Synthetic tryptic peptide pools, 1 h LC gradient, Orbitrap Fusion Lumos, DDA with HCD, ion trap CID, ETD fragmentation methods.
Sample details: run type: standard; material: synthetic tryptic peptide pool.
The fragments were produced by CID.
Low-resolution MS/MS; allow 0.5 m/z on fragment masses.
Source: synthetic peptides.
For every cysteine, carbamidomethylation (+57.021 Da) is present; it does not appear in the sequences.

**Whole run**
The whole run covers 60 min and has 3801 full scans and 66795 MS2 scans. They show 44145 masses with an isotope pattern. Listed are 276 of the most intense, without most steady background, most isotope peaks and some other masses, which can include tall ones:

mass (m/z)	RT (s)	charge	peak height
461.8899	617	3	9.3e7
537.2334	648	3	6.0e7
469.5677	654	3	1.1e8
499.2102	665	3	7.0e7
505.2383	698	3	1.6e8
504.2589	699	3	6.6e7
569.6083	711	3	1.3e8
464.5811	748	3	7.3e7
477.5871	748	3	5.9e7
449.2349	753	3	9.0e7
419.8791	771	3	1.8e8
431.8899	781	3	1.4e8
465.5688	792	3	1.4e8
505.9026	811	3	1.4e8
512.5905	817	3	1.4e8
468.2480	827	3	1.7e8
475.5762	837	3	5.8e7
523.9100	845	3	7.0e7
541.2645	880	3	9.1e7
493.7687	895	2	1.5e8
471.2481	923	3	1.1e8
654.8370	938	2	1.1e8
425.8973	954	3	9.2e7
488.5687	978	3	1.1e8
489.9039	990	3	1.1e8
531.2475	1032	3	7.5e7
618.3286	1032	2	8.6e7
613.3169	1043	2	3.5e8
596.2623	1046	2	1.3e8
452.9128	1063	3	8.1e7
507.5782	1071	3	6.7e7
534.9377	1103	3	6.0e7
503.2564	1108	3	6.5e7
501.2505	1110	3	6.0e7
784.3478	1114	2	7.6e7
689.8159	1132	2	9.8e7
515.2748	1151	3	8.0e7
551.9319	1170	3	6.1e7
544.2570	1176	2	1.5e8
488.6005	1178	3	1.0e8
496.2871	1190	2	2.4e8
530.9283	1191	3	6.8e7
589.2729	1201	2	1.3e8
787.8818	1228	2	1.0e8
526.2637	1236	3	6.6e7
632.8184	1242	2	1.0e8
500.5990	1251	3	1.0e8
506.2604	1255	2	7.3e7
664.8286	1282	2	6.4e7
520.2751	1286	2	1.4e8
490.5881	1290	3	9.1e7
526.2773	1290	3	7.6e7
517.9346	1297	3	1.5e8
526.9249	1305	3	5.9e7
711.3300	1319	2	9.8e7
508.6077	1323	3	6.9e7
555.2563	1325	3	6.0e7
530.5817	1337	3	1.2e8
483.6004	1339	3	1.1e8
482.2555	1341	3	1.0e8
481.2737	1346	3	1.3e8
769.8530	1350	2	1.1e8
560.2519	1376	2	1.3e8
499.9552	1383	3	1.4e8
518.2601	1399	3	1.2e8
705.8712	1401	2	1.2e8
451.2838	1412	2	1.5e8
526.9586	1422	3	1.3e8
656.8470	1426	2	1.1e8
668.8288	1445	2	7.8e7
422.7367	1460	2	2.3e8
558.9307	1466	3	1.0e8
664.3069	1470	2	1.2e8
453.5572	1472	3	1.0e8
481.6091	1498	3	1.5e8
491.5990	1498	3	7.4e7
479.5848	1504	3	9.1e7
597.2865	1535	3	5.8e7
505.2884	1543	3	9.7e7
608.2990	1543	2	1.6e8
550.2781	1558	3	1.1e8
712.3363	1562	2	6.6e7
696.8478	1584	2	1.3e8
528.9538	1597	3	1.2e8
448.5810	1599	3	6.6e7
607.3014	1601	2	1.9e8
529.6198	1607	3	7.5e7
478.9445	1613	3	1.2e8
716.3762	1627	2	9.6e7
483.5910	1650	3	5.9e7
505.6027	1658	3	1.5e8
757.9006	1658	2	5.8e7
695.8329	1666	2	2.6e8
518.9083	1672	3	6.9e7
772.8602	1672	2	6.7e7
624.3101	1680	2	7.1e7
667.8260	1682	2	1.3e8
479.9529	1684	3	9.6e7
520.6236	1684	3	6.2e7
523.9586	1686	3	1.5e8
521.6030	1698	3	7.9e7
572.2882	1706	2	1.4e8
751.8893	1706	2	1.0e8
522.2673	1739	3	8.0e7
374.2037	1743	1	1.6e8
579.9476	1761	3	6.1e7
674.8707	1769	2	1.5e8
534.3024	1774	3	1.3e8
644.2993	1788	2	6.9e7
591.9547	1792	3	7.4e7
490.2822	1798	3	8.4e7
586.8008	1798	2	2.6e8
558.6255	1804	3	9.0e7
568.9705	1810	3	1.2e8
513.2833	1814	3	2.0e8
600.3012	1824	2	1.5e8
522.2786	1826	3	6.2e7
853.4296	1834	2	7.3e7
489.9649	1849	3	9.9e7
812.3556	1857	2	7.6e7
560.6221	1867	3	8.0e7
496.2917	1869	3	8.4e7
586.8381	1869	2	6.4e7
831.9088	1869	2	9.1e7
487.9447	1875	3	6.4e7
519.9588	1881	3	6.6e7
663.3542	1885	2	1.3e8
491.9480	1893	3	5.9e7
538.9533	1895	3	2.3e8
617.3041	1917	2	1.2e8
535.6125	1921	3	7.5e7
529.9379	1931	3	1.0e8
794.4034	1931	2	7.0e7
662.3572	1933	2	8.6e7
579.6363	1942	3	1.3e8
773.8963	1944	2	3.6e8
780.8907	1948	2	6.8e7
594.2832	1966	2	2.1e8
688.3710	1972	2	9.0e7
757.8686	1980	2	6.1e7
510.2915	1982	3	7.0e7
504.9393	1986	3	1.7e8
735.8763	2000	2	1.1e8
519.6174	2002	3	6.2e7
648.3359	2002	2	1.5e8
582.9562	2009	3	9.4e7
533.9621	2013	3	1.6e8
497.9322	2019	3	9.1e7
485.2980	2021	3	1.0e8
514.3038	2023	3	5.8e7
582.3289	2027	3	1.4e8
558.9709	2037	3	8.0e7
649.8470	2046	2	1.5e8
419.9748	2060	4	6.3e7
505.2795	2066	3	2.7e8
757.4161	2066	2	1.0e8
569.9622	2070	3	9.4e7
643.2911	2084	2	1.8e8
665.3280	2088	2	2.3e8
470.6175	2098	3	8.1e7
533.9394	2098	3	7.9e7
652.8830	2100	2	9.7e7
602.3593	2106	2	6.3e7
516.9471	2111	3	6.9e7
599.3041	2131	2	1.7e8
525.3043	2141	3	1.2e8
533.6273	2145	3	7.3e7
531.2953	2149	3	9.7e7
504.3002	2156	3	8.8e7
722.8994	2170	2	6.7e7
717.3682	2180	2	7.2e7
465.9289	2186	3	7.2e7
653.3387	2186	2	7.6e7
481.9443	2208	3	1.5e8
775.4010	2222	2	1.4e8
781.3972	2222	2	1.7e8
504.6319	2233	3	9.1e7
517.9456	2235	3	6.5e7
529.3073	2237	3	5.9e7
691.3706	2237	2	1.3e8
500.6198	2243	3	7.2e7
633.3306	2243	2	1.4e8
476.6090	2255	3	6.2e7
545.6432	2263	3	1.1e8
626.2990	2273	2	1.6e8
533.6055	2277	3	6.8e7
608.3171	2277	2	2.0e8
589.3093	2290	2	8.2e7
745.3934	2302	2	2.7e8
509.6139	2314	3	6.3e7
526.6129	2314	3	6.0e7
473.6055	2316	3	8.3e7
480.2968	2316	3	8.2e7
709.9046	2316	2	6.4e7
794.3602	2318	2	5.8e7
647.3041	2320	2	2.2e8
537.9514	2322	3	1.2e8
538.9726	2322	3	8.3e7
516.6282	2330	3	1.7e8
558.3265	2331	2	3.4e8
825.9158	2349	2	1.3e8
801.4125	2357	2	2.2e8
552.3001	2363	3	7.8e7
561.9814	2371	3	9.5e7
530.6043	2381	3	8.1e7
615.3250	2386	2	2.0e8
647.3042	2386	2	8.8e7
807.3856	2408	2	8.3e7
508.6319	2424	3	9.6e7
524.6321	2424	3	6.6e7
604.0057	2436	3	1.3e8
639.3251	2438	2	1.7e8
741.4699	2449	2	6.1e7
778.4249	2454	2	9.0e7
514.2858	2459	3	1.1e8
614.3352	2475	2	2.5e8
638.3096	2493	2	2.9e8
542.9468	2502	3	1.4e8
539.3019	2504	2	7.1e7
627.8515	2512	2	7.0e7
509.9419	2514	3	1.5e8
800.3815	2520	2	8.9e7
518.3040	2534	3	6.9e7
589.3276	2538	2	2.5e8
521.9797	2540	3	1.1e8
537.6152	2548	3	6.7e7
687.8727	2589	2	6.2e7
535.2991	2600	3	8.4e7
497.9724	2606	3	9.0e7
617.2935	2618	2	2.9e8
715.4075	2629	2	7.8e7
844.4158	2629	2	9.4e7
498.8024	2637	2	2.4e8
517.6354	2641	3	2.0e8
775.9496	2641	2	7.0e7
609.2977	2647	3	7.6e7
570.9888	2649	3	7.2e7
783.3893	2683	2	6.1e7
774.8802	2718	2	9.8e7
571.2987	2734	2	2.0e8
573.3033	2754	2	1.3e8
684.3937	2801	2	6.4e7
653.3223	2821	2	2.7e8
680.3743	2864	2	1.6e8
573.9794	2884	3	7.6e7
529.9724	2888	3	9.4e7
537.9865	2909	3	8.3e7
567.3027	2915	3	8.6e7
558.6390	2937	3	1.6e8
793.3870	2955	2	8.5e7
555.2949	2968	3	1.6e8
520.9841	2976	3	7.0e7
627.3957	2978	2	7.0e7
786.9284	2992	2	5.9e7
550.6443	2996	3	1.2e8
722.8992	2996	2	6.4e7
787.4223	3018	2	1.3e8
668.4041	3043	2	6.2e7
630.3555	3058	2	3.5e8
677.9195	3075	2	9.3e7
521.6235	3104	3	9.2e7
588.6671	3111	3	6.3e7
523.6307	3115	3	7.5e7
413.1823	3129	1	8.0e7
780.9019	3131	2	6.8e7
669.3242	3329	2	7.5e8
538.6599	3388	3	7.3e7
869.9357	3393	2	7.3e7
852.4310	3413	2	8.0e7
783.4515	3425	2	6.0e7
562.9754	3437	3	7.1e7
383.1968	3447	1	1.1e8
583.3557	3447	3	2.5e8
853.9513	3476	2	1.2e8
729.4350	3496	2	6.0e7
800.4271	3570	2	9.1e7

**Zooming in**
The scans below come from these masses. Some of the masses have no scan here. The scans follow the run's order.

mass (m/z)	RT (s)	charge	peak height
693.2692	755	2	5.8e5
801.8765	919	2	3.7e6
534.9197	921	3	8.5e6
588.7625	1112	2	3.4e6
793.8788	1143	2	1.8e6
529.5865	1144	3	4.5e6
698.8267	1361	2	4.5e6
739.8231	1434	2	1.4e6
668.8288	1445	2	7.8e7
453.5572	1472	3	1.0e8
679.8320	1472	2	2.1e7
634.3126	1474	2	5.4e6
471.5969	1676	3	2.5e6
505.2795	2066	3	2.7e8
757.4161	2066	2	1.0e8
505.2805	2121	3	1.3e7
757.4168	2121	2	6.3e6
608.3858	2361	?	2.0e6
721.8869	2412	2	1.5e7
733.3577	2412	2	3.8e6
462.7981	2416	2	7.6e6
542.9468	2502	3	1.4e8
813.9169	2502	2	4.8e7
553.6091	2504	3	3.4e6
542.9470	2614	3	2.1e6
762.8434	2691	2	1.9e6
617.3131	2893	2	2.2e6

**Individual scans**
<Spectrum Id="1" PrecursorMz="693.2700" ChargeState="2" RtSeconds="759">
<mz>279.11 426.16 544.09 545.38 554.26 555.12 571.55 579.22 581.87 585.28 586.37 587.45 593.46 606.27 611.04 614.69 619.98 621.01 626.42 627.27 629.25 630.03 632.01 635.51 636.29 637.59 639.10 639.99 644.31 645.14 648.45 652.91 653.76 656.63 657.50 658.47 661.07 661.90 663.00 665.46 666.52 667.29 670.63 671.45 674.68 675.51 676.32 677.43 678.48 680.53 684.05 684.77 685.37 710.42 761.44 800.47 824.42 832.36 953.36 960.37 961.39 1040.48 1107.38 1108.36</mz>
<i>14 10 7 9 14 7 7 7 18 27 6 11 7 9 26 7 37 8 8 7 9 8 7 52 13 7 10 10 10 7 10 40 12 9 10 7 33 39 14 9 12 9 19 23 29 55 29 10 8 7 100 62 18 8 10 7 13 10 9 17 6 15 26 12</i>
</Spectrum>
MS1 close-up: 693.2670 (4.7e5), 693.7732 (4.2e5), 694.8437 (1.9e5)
ID: SEESENRQM(+15.99)ME (0.99)
Annotation:
279.11  y2+
426.16  y3+
554.26  y4+
555.12  y4+ iso1
585.28  y9++
619.98  b10++
684.05  prec-H2O++
710.42  y5+
824.42  y6+
832.36  b7+
953.36  y7+
960.37  b8+
961.39  b8+ iso1
1040.48  y8+
1107.38  b9+
1108.36  b9+ iso1

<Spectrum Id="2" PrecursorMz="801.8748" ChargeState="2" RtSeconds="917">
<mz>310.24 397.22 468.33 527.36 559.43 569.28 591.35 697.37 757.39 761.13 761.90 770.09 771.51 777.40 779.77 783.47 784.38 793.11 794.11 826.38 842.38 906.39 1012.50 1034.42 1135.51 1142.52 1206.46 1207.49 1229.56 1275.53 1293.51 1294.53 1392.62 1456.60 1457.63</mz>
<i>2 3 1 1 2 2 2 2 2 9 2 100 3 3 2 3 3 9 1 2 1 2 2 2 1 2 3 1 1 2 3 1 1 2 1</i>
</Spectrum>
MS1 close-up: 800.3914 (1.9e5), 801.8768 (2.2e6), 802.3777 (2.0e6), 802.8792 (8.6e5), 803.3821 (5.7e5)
ID: RSM(+15.99)TVGEEQTASYK (0.99)
Annotation:
397.22  y3+
569.28  y5+
697.37  y6+
777.40  b7+
793.11  prec-H2O++
906.39  b8+
1034.42  b9+
1135.51  b10+
1206.46  b11+
1207.49  b11+ iso1
1275.53  b12-H2O+
1293.51  b12+
1294.53  b12+ iso1
1456.60  b13+
1457.63  b13+ iso1

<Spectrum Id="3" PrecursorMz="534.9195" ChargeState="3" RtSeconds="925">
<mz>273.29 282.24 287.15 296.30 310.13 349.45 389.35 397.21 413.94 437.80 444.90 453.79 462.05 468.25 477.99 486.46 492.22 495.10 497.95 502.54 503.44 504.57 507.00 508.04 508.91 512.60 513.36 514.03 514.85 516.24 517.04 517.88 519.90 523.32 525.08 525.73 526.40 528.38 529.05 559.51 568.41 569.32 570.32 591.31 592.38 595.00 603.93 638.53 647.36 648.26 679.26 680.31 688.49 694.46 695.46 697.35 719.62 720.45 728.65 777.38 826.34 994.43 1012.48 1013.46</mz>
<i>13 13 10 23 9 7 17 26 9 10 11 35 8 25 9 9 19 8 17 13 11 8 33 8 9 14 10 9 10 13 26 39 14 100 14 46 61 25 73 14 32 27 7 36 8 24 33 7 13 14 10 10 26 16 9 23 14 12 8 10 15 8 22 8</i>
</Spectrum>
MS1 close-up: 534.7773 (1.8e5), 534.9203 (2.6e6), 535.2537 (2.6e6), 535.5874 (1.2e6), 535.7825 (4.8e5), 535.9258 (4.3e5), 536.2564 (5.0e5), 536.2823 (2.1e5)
Same neutral mass as scan 2, in a different charge state and at about the same time. The peaks in common include scan 2's b7+, y3+, y5+ and y6+.
ID: RSM(+15.99)TVGEEQTASYK (0.99)
Annotation:
296.30  b5++
310.13  y2+
349.45  y6++
389.35  b7++
397.21  y3+
413.94  y7++
444.90  b8-H2O++
453.79  b8++
468.25  y4+
492.22  b4+
507.00  y9++
508.91  b9-H2O++
517.88  b9++
529.05  prec-H2O+++
568.41  b10++
569.32  y5+
570.32  y5+ iso1
591.31  b5+
592.38  b5+ iso1
603.93  b11++
638.53  b12-H2O++
647.36  b12++
648.26  b6+
680.31  y12++ or y6-NH3+
697.35  y6+
728.65  b13++
777.38  b7+
826.34  y7+
994.43  y9-H2O+
1012.48  y9+
1013.46  y9+ iso1

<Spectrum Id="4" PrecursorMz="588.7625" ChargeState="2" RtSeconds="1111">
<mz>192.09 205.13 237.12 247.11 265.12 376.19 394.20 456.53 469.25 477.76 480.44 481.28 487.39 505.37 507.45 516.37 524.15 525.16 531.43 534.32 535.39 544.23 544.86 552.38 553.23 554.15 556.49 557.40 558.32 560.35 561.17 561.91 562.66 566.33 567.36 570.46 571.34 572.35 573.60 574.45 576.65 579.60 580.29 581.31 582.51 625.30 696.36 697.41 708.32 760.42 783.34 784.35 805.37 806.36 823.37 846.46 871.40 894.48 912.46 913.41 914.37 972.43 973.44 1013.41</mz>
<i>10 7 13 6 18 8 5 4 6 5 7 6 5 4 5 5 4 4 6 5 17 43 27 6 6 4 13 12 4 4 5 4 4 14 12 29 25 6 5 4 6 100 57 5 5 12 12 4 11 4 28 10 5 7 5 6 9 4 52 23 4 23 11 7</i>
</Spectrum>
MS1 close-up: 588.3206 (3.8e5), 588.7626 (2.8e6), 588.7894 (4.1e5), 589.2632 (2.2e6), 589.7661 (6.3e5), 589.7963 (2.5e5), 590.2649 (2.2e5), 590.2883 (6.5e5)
ID: YTESARYTDA (0.99)
Annotation:
205.13  y2+
237.12  a2+
247.11  b2-H2O+
265.12  b2+
376.19  b3-H2O+
394.20  b3+
469.25  y4+
534.32  b5-H2O+
544.23  b9++
552.38  b5+
579.60  prec-H2O++
625.30  y5+
696.36  y6+
697.41  y6+ iso1
708.32  b6+
783.34  y7+
784.35  y7+ iso1
871.40  b7+
894.48  y8-H2O+
912.46  y8+
913.41  y8+ iso1
972.43  b8+
973.44  b8+ iso1
1013.41  y9+

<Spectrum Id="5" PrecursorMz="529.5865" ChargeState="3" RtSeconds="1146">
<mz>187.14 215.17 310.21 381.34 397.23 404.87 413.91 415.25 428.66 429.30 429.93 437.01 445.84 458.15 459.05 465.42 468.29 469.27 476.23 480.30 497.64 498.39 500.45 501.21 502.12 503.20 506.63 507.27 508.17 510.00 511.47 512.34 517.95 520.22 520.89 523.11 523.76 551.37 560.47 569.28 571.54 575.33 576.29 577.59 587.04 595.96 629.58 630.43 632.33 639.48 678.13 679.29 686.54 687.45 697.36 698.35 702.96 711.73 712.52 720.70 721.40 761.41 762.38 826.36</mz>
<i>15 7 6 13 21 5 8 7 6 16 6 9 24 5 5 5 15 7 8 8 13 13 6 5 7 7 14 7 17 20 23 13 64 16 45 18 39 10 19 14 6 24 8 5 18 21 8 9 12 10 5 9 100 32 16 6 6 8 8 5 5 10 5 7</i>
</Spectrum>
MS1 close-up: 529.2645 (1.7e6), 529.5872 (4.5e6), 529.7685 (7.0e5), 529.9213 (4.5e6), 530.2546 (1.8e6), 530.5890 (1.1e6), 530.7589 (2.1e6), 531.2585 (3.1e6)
Compared with scan 2, this peptide measures about 16.00 Da lighter. The peaks in common include scan 2's y3+, y5+ and y6+. Shifted by that mass: that scan's b7+ to 761.41.
ID: RSMTVGEEQTASYK (0.99)
Annotation:
310.21  y2+
381.34  b7++
397.23  y3+
413.91  y7++
445.84  b8++
458.15  b4-H2O+
468.29  y4+
476.23  b4+
506.63  y9++
510.00  b9++
523.76  prec-H2O+++
551.37  b10-H2O++ or y5-H2O+
560.47  b10++
569.28  y5+
575.33  b5+
576.29  b5+ iso1
595.96  b11++
630.43  b12-H2O++
632.33  b6+
639.48  b12++
697.36  y6+
698.35  y6+ iso1
761.41  b7+
762.38  b7+ iso1
826.36  y7+

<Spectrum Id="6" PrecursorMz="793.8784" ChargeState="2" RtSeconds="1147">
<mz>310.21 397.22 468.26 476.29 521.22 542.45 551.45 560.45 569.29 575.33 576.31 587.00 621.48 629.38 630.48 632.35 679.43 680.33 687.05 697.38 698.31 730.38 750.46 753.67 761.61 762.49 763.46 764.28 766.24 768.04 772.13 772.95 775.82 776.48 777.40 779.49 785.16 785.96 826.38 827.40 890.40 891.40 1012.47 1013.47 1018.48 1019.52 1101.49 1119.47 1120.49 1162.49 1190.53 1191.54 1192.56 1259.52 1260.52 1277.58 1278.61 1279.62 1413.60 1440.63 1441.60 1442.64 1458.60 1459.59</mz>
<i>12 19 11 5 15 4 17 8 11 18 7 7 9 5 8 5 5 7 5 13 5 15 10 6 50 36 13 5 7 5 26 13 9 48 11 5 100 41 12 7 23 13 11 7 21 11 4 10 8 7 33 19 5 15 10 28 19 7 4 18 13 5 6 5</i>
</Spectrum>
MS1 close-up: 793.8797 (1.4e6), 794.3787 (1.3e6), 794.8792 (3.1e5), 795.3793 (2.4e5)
The same neutral mass as scan 5, at another charge and at about the same time. Recurring here: that scan's b5+, b6+, y2+, y3+, y4+, y5+, y6+ and y7+.
ID: RSMTVGEEQTASYK (0.99)
Annotation:
310.21  y2+
397.22  y3+
468.26  y4+
476.29  b4+
569.29  y5+
575.33  b5+
576.31  b5+ iso1
632.35  b6+
679.43  y6-H2O+
680.33  y6-NH3+
697.38  y6+
698.31  y6+ iso1
785.16  prec-H2O++
826.38  y7+
827.40  y7+ iso1
890.40  b8+
891.40  b8+ iso1
1012.47  y9+
1013.47  y9+ iso1
1018.48  b9+
1019.52  b9+ iso1
1101.49  b10-H2O+
1119.47  b10+
1120.49  b10+ iso1
1162.49  a11+
1190.53  b11+
1191.54  b11+ iso1
1259.52  b12-H2O+
1277.58  b12+
1278.61  b12+ iso1
1413.60  y13-NH3+
1440.63  b13+
1441.60  b13+ iso1

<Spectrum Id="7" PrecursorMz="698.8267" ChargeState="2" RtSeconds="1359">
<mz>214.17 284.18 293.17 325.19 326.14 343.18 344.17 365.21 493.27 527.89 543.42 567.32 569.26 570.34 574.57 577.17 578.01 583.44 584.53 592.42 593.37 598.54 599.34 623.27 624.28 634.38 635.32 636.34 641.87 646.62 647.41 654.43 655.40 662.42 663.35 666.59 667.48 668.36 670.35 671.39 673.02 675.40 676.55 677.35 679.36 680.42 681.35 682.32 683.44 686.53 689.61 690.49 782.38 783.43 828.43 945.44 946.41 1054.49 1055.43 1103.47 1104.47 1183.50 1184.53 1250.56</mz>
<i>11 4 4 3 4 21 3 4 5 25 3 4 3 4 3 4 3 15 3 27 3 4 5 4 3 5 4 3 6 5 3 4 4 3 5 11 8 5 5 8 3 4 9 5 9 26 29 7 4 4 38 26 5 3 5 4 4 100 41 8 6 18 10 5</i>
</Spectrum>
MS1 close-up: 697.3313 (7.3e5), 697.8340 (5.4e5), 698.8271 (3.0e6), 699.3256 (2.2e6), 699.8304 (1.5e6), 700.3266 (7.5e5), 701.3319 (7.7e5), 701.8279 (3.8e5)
ID: NVEPENM(+15.99)SGYIK (0.99)
Annotation:
214.17  b2+
325.19  b3-H2O+
326.14  b3-NH3+
343.18  b3+
527.89  y9++
567.32  y5+
569.26  b5+
583.44  y10-H2O++
592.42  y10++
641.87  y11++
689.61  prec-H2O++
828.43  y7+
946.41  a9+
1054.49  y9+
1055.43  y9+ iso1
1183.50  y10+
1184.53  y10+ iso1
1250.56  b11+

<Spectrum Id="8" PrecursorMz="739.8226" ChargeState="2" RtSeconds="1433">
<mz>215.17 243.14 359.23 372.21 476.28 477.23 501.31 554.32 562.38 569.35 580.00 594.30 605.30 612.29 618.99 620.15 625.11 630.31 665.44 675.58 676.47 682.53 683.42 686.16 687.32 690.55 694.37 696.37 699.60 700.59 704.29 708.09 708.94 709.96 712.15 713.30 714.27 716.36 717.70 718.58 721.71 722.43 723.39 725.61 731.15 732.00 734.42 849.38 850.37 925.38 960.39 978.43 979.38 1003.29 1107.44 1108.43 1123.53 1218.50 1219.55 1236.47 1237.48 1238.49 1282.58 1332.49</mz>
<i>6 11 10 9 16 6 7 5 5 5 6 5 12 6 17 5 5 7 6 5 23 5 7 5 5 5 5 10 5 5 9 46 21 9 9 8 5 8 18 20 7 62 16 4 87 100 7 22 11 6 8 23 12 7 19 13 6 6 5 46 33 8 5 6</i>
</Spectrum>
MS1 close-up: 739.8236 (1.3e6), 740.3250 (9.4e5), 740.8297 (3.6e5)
ID: LEEEEDEESLEK (0.99)
Annotation:
215.17  a2+
243.14  b2+
372.21  b3+
476.28  y4+
477.23  y4+ iso1
501.31  b4+
554.32  y9++
605.30  y5+
612.29  b5-H2O+
618.99  y10++
630.31  b5+
683.42  y11++
716.36  y6-H2O+
731.15  prec-H2O++
734.42  y6+
849.38  y7+
850.37  y7+ iso1
960.39  y8-H2O+
978.43  y8+
979.38  y8+ iso1
1003.29  b8+
1107.44  y9+
1108.43  y9+ iso1
1218.50  y10-H2O+
1236.47  y10+
1237.48  y10+ iso1
1332.49  b11+

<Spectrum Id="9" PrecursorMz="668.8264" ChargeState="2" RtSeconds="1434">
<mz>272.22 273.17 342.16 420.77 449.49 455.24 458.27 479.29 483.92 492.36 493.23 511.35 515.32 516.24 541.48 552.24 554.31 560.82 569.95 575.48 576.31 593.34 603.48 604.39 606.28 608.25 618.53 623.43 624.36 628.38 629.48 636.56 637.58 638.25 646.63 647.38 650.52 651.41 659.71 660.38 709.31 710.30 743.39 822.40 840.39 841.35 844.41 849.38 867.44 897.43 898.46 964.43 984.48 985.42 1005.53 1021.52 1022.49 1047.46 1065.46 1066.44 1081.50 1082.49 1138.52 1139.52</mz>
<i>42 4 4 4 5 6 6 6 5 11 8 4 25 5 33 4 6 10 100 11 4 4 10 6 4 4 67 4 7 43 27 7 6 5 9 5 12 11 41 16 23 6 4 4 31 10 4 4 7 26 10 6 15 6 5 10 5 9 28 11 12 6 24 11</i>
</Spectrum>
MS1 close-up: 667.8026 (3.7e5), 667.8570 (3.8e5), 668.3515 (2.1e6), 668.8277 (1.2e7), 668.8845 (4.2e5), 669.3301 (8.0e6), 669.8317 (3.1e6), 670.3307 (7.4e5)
ID: TPGPSGPDLGGEPR (0.99)
Annotation:
272.22  y2+
420.77  y8++
458.27  y4+
479.29  b6-H2O+
515.32  y5+
516.24  y5+ iso1
541.48  y11++
560.82  y12-H2O++
569.95  y12++
618.53  y13++
628.38  y6+
659.71  prec-H2O++
709.31  b8+
710.30  b8+ iso1
743.39  y7+
840.39  y8+
841.35  y8+ iso1
897.43  y9+
898.46  y9+ iso1
984.48  y10+
985.42  y10+ iso1
1047.46  b12-H2O+
1065.46  b12+
1066.44  b12+ iso1
1081.50  y11+
1082.49  y11+ iso1
1138.52  y12+
1139.52  y12+ iso1

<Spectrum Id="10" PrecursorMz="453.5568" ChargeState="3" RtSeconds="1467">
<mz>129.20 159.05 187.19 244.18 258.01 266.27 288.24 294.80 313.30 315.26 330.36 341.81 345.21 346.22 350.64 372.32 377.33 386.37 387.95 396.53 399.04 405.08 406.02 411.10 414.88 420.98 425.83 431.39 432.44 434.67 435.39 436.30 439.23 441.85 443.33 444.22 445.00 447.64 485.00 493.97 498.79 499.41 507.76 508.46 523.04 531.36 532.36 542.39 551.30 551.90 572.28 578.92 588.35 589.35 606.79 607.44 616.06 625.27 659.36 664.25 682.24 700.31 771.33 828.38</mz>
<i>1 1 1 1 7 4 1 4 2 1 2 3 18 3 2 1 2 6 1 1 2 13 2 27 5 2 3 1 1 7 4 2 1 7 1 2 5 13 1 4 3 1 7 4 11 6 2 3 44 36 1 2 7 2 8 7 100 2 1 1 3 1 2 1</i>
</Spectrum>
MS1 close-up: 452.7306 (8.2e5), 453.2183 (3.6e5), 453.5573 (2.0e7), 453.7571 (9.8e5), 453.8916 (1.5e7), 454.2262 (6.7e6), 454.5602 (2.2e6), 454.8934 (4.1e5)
ID: GAEGGRGDAGWGLR (0.99)
Annotation:
258.01  b3+
266.27  y4++
294.80  y5++
345.21  y3+
386.37  b9++
405.08  y12-H2O+++
411.10  y12+++
414.88  b10++
447.64  prec-H2O+++
507.76  b11++
523.04  y10++
531.36  y4+
532.36  y4+ iso1
551.30  y11++
588.35  y5+
589.35  y5+ iso1
616.06  y12++

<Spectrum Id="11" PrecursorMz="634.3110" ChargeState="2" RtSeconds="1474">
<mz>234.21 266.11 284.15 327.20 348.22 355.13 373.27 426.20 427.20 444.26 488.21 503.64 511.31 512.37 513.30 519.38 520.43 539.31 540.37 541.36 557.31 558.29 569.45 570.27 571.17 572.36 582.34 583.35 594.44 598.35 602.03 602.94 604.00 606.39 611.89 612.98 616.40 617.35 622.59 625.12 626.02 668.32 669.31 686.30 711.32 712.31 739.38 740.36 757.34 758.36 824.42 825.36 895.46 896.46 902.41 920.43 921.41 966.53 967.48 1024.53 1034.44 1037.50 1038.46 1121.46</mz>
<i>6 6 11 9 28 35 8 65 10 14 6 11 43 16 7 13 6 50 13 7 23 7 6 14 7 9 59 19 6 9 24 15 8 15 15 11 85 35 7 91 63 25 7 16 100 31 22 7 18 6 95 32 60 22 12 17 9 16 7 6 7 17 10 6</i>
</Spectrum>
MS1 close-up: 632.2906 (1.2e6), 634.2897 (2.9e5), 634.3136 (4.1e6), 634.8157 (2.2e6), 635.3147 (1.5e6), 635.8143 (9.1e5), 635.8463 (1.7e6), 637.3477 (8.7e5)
ID: ETAAALEAYNSK (0.99)
Annotation:
234.21  y2+
284.15  b3-H2O+
348.22  y3+
355.13  b4-H2O+
373.27  b4+
426.20  b5-H2O+
427.20  b5-H2O+ iso1
444.26  b5+
511.31  y4+
512.37  y4+ iso1
519.38  y10++
539.31  b6-H2O+
540.37  b6-H2O+ iso1
557.31  b6+
558.29  b6+ iso1
570.27  y11++
582.34  y5+
583.35  y5+ iso1
625.12  prec-H2O++
668.32  b7-H2O+
669.31  b7-H2O+ iso1
686.30  b7+
711.32  y6+
712.31  y6+ iso1
739.38  b8-H2O+
757.34  b8+
758.36  b8+ iso1
824.42  y7+
825.36  y7+ iso1
895.46  y8+
896.46  y8+ iso1
902.41  b9-H2O+
920.43  b9+
921.41  b9+ iso1
966.53  y9+
967.48  y9+ iso1
1034.44  b10+
1037.50  y10+
1038.46  y10+ iso1

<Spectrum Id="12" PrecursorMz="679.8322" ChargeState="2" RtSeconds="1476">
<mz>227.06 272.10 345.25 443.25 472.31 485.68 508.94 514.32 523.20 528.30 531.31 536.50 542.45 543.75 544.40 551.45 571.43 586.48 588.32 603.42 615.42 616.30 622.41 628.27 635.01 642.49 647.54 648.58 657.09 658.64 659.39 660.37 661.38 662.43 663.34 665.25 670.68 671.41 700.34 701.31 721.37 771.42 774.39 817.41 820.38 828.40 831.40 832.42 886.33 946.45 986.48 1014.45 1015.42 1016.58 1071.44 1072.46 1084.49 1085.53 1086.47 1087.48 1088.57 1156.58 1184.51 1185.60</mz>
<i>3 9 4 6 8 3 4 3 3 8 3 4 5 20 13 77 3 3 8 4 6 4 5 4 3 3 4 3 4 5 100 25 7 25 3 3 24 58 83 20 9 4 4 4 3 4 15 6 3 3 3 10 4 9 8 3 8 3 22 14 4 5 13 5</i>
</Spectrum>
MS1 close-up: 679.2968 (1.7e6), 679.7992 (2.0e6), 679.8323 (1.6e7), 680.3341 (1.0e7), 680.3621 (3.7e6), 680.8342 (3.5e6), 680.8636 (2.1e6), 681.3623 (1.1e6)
Same neutral mass as scan 10, at another charge and at about the same time. Shared peaks include scan 10's y3+, y4+, y5+ and y11++.
ID: GAEGGRGDAGWGLR (0.99)
Annotation:
345.25  y3+
514.32  y4-NH3+
528.30  b6+
531.31  y4+
551.45  y11++
588.32  y5+
659.39  y6+
660.37  y6+ iso1
670.68  prec-H2O++
700.34  b8+
701.31  b8+ iso1
771.42  b9+
774.39  y7+
828.40  b10+
831.40  y8+
832.42  y8+ iso1
986.48  a11+
1014.45  b11+
1015.42  b11+ iso1
1071.44  b12+
1072.46  b12+ iso1
1084.49  y11-NH3+
1085.53  y11-NH3+ iso1
1156.58  a13+
1184.51  b13+
1185.60  b13+ iso1

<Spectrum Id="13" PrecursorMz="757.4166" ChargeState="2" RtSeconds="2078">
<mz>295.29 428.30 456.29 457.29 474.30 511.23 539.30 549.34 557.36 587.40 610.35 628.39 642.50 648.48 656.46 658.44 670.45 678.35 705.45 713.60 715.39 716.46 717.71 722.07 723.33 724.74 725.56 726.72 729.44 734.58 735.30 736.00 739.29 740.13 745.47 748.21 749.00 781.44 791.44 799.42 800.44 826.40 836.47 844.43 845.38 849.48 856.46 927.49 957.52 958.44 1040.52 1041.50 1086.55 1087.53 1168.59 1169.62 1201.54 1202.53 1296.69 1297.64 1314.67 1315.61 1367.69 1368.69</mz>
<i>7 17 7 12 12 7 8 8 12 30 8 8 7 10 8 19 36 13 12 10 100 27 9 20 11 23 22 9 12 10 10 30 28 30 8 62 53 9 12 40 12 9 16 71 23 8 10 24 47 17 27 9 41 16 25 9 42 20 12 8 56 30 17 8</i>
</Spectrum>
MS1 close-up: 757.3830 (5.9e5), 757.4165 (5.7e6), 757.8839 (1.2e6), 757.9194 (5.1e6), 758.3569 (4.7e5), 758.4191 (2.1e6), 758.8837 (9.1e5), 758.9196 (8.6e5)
ID: AKLDELEGALQQAK (0.99)
Annotation:
295.29  b3-H2O+
428.30  b4+
456.29  y4-H2O+
457.29  y4-NH3+
474.30  y4+
539.30  b5-H2O+
557.36  b5+
587.40  y5+
642.50  a6+
658.44  y6+
670.45  b6+
715.39  y7+
716.46  y7+ iso1
722.07  y13++
748.21  prec-H2O++
781.44  b7-H2O+
799.42  b7+
800.44  b7+ iso1
826.40  y8-H2O+
844.43  y8+
845.38  y8+ iso1
856.46  b8+
927.49  b9+
957.52  y9+
958.44  y9+ iso1
1040.52  b10+
1041.50  b10+ iso1
1086.55  y10+
1087.53  y10+ iso1
1168.59  b11+
1169.62  b11+ iso1
1201.54  y11+
1202.53  y11+ iso1
1296.69  b12+
1314.67  y12+
1315.61  y12+ iso1
1367.69  b13+
1368.69  b13+ iso1

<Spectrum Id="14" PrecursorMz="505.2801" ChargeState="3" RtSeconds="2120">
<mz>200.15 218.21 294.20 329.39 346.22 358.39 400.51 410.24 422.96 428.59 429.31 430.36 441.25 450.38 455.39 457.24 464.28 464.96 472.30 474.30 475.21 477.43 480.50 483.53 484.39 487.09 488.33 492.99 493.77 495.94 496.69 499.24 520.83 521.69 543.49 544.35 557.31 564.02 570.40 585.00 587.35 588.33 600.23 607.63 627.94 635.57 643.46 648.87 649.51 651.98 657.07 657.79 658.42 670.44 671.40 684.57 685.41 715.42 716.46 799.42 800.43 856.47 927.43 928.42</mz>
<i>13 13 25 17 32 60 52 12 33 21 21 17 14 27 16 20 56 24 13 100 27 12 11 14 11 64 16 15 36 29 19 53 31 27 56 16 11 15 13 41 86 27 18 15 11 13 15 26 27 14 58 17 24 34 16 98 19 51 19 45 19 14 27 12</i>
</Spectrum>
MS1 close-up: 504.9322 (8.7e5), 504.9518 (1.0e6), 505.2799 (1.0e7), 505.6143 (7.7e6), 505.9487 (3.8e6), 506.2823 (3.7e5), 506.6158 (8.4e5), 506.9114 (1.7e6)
The same neutral mass as scan 13, at another charge. The peaks in common include that scan's b6+, b7+, b8+, b9+, y4+, y5+, y6+ and y7+.
ID: AKLDELEGALQQAK (0.99)
Annotation:
200.15  b2+
218.21  y2+
294.20  y5++
346.22  y3+
358.39  y7++
400.51  b7++
410.24  b4-H2O+
422.96  y8++
455.39  b9-H2O++
457.24  y4-NH3+
464.28  b9++
474.30  y4+
475.21  y4+ iso1
499.24  prec-H2O+++
520.83  b10++
557.31  b5+
585.00  b11++
587.35  y5+
588.33  y5+ iso1
648.87  b12++ or y12-H2O++
657.79  y12++
658.42  y6+
670.44  b6+
671.40  b6+ iso1
684.57  b13++
715.42  y7+
716.46  y7+ iso1
799.42  b7+
800.43  b7+ iso1
856.47  b8+
927.43  b9+
928.42  b9+ iso1

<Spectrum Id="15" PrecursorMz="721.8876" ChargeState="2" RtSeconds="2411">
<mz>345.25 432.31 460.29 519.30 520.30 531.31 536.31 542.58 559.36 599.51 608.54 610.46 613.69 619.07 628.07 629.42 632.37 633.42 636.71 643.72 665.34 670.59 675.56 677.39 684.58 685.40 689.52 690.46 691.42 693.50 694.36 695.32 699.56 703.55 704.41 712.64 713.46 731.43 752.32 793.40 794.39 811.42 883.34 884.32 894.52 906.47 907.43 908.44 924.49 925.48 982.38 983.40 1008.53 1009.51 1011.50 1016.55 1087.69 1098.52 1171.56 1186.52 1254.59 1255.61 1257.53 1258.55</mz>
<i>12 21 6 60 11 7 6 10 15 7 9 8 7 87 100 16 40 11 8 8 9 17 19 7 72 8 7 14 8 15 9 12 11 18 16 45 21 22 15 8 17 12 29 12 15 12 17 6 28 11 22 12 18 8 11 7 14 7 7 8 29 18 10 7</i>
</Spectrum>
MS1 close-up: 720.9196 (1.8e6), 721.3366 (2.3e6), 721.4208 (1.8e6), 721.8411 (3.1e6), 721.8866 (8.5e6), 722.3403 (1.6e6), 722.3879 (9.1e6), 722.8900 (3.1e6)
ID: GITYNYVISSRLG (0.99)
Annotation:
345.25  y3+
432.31  y4+
519.30  y5+
520.30  y5+ iso1
531.31  b5-H2O+
628.07  b11++ or y11-H2O++
632.37  y6+
633.42  y6+ iso1
684.58  b12++ or y12-H2O++
693.50  y12++
695.32  b6-NH3+
712.64  prec-H2O++
731.43  y7+
793.40  b7-H2O+
794.39  b7-NH3+
811.42  b7+
894.52  y8+
906.47  b8-H2O+
907.43  b8-NH3+
908.44  b8-NH3+ iso1
924.49  b8+
925.48  b8+ iso1
1008.53  y9+
1009.51  y9+ iso1
1011.50  b9+
1098.52  b10+
1171.56  y10+
1254.59  b11+

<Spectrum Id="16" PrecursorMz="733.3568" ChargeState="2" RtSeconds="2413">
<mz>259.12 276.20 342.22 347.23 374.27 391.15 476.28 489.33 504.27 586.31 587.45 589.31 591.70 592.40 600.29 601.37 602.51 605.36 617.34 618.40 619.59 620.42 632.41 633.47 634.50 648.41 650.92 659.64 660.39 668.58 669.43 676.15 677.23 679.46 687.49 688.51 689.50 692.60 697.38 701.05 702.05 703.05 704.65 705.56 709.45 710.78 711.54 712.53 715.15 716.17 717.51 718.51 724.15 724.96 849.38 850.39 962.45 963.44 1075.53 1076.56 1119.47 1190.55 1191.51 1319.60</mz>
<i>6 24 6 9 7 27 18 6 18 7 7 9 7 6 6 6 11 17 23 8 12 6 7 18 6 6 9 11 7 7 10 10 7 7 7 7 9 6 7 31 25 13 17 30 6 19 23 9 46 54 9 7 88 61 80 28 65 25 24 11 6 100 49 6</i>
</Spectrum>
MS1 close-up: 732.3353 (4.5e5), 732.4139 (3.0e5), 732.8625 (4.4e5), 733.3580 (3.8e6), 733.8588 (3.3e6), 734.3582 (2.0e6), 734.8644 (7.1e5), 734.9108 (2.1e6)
ID: FQDLLDEEESLK (0.99)
Annotation:
259.12  b2-NH3+
276.20  b2+
347.23  y3+
374.27  b3-NH3+
391.15  b3+
476.28  y4+
504.27  b4+
589.31  a5+
600.29  b5-NH3+
605.36  y5+
617.34  b5+
618.40  b5+ iso1
650.92  y11-H2O++
724.15  prec-H2O++
849.38  y7+
850.39  y7+ iso1
962.45  y8+
963.44  y8+ iso1
1075.53  y9+
1076.56  y9+ iso1
1119.47  b9+
1190.55  y10+
1191.51  y10+ iso1
1319.60  b11+

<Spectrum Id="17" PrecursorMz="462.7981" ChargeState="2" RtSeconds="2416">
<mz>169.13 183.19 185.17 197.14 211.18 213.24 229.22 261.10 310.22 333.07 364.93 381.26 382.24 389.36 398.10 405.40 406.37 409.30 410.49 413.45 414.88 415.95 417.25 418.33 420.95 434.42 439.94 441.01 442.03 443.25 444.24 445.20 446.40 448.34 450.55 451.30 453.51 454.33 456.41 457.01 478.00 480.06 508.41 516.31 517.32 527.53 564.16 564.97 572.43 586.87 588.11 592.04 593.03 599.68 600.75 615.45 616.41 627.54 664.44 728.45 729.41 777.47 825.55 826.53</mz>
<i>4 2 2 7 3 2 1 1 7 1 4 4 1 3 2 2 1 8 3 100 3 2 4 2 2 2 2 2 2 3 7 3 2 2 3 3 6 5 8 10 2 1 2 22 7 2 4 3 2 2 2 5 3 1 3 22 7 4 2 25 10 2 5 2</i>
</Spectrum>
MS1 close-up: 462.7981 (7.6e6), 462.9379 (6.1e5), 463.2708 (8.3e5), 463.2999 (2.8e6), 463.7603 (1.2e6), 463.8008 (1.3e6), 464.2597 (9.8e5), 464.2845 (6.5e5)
ID: VPLVVRLE (0.99)
Annotation:
169.13  a2+
197.14  b2+
261.10  y2+
310.22  b3+
381.26  a4+
409.30  b4+
410.49  b4+ iso1
413.45  y7++
417.25  y3+
508.41  b5+
516.31  y4+
517.32  y4+ iso1
615.45  y5+
616.41  y5+ iso1
664.44  b6+
728.45  y6+
729.41  y6+ iso1
825.55  y7+
826.53  y7+ iso1

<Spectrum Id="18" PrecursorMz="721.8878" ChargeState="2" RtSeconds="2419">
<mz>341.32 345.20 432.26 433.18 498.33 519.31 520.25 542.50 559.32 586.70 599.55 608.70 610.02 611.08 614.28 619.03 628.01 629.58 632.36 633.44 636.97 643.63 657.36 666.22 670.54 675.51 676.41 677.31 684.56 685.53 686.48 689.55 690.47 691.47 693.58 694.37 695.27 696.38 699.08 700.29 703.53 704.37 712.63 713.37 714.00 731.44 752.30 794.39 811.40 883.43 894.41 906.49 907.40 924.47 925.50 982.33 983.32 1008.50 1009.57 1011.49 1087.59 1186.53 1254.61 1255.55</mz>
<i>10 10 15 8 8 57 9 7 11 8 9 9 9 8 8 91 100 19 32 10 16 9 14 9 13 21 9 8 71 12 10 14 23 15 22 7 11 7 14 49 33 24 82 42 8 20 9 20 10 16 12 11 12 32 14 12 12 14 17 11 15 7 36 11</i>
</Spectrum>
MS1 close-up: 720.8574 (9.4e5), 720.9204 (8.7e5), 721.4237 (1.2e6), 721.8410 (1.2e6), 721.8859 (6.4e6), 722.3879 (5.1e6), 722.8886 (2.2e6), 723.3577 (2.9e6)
The same precursor as scan 15 and at about the same time. Shared peaks include scan 15's y3+, y4+, y5+, y6+, y7+, y8+, y9+ and y12++.
ID: GITYNYVISSRLG (0.99)
Annotation:
345.20  y3+
432.26  y4+
519.31  y5+
520.25  y5+ iso1
628.01  b11++ or y11-H2O++
632.36  y6+
633.44  y6+ iso1
636.97  y11++
684.56  b12++ or y12-H2O++
693.58  y12++
695.27  b6-NH3+
712.63  prec-H2O++
731.44  y7+
794.39  b7-NH3+
811.40  b7+
894.41  y8+
906.49  b8-H2O+
907.40  b8-NH3+
924.47  b8+
925.50  b8+ iso1
1008.50  y9+
1011.49  b9+
1254.61  b11+
1255.55  b11+ iso1

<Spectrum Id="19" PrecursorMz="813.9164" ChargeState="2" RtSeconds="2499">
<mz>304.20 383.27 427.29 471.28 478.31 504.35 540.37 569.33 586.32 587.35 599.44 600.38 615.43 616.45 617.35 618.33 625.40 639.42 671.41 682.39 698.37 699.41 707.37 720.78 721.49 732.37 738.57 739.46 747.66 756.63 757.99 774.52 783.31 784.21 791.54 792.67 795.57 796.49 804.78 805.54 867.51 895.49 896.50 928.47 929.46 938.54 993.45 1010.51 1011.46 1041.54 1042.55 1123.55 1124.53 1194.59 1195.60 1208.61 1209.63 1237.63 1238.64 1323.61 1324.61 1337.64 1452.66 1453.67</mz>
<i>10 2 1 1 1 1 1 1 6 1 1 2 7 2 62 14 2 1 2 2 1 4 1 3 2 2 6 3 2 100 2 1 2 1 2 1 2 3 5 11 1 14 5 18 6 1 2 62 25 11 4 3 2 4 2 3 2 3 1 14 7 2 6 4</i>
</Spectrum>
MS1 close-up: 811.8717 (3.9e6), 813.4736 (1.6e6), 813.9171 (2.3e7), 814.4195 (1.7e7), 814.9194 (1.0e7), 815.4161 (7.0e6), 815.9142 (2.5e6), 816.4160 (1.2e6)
ID: DAWGRLPVDLAEER (0.99)
Annotation:
304.20  y2+
586.32  b5+
587.35  b5+ iso1
617.35  y5+
618.33  y5+ iso1
699.41  b6+
732.37  y6+
756.63  y13++
796.49  b7+
895.49  b8+
896.50  b8+ iso1
928.47  y8+
929.46  y8+ iso1
993.45  b9-NH3+
1010.51  b9+
1011.46  b9+ iso1
1041.54  y9+
1042.55  y9+ iso1
1123.55  b10+
1124.53  b10+ iso1
1194.59  b11+
1195.60  b11+ iso1
1237.63  y11-NH3+
1238.64  y11-NH3+ iso1
1323.61  b12+
1324.61  b12+ iso1
1452.66  b13+
1453.67  b13+ iso1

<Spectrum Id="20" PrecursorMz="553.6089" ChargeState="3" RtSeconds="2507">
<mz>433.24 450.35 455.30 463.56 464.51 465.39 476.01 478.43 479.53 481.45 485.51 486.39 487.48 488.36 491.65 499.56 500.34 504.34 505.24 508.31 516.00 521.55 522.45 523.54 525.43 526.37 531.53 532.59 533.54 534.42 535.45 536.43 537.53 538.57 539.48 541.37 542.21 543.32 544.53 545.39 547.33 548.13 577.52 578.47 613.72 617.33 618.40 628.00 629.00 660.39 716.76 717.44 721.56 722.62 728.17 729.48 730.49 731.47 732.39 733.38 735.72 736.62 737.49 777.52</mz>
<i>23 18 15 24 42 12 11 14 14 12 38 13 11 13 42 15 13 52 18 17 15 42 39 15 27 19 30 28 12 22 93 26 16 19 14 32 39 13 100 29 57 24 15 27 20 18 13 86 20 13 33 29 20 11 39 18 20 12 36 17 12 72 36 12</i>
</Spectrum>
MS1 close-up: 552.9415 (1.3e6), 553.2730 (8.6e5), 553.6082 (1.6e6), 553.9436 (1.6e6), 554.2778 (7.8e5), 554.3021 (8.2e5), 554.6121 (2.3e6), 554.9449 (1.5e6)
ID: DAW(+31.99)GRLPVDLAEER (0.90)
Annotation:
433.24  y3+
464.51  b8++ or y8++
504.34  y4+
505.24  y4+ iso1
521.55  y9++
578.47  b10++
617.33  y5+
628.00  y11++
732.39  y6+
733.38  y6+ iso1

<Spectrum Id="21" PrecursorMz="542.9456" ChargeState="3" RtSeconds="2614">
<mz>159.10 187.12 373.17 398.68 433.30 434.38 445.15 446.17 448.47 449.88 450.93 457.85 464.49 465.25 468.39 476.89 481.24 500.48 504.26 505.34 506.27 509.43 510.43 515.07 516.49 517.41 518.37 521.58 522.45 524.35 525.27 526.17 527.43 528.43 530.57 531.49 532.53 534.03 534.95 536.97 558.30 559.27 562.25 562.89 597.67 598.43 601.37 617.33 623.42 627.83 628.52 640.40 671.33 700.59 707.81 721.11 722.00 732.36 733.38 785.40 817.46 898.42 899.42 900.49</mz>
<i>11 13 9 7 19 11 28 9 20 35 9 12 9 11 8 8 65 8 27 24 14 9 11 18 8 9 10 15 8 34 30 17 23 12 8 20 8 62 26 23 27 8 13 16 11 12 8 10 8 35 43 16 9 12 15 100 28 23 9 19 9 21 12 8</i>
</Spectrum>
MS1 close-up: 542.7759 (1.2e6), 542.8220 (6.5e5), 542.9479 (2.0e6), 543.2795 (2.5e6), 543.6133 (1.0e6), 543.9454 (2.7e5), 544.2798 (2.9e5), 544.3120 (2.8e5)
Relative to scan 20, the neutral mass is about 31.99 Da lighter. The peaks in common include scan 20's y3+, y4+, y5+, y6+, y9++ and y11++. Moved by the same mass, divided by the ion's charge: scan 20's b10++ to 562.25.
ID: DAWGRLPVDLAEER (0.99)
Annotation:
159.10  Imm-W
187.12  b2+
373.17  b3+
398.68  b7++
433.30  y3+
448.47  b8++
481.24  y12+++
504.26  y4+
521.58  y9++
562.25  b10++
617.33  y5+
627.83  y11++
721.11  y12++
732.36  y6+
733.38  y6+ iso1

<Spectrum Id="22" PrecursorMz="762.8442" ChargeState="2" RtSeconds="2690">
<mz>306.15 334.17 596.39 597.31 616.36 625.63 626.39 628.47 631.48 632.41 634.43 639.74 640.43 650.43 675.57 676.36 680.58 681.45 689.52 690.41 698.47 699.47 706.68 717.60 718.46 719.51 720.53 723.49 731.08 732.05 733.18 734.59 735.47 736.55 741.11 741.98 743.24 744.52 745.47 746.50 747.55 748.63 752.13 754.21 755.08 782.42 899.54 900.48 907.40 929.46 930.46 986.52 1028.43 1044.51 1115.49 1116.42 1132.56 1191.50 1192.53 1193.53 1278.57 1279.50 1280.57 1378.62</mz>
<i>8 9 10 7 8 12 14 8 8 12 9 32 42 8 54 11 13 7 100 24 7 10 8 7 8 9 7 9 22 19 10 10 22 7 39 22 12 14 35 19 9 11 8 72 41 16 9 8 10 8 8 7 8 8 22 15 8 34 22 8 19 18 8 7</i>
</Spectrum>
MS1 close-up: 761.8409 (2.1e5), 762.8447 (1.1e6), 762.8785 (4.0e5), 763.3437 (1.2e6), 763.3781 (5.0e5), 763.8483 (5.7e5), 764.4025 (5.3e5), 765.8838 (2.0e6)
ID: WFYERFGEYVE (0.99)
Annotation:
306.15  a2+
334.17  b2+
596.39  y5+ or y9++
626.39  b4+
639.74  b9++
689.52  b10++
743.24  y6+
754.21  prec-H2O++
782.42  b5+
899.54  y7+
929.46  b6+
986.52  b7+
1028.43  y8+
1115.49  b8+
1116.42  b8+ iso1
1191.50  y9+
1192.53  y9+ iso1
1278.57  b9+
1279.50  b9+ iso1

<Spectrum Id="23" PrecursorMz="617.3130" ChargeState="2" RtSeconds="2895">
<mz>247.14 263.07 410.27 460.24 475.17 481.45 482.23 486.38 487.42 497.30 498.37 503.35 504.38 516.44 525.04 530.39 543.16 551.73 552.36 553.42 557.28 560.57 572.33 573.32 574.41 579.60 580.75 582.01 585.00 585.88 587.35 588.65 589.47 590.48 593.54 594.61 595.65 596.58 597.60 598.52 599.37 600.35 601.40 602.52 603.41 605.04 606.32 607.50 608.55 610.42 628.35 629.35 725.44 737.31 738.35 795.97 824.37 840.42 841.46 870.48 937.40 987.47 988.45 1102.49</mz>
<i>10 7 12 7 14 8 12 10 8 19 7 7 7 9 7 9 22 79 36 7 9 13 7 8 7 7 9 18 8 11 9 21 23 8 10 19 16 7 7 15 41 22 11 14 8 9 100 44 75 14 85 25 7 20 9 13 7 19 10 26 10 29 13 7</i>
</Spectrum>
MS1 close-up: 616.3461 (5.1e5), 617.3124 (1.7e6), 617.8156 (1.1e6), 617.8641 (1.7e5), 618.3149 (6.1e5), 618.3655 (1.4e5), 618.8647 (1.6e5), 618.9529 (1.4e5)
ID: APKISMPDFDL (0.99)
Annotation:
247.14  y2+
410.27  b4+
497.30  b5+
498.37  b5+ iso1
551.73  b10++
582.01  y10++
606.32  y5+
607.50  y5+ iso1
608.55  prec-H2O++
610.42  b6-H2O+
628.35  b6+
629.35  b6+ iso1
725.44  b7+
737.31  y6+
738.35  y6+ iso1
824.37  y7+
840.42  b8+
841.46  b8+ iso1
937.40  y8+
987.47  b9+
988.45  b9+ iso1
1102.49  b10+

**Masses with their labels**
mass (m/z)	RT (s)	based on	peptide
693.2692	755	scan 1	SEESENRQM(+15.99)ME
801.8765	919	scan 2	RSM(+15.99)TVGEEQTASYK
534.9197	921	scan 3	RSM(+15.99)TVGEEQTASYK
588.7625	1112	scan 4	YTESARYTDA
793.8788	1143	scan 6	RSMTVGEEQTASYK
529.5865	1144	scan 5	RSMTVGEEQTASYK
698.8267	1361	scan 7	NVEPENM(+15.99)SGYIK
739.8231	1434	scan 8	LEEEEDEESLEK
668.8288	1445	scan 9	TPGPSGPDLGGEPR
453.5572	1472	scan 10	GAEGGRGDAGWGLR
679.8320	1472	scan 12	GAEGGRGDAGWGLR
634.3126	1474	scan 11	ETAAALEAYNSK
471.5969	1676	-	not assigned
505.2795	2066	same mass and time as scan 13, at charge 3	AKLDELEGALQQAK
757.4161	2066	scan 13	AKLDELEGALQQAK
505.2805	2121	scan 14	AKLDELEGALQQAK
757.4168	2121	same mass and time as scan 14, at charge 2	AKLDELEGALQQAK
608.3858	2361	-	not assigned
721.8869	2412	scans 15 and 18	GITYNYVISSRLG
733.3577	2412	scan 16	FQDLLDEEESLK
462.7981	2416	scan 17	VPLVVRLE
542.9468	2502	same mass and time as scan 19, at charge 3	DAWGRLPVDLAEER
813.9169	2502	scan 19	DAWGRLPVDLAEER
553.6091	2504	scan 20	DAW(+31.99)GRLPVDLAEER
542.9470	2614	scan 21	DAWGRLPVDLAEER
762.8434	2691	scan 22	WFYERFGEYVE
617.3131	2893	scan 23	APKISMPDFDL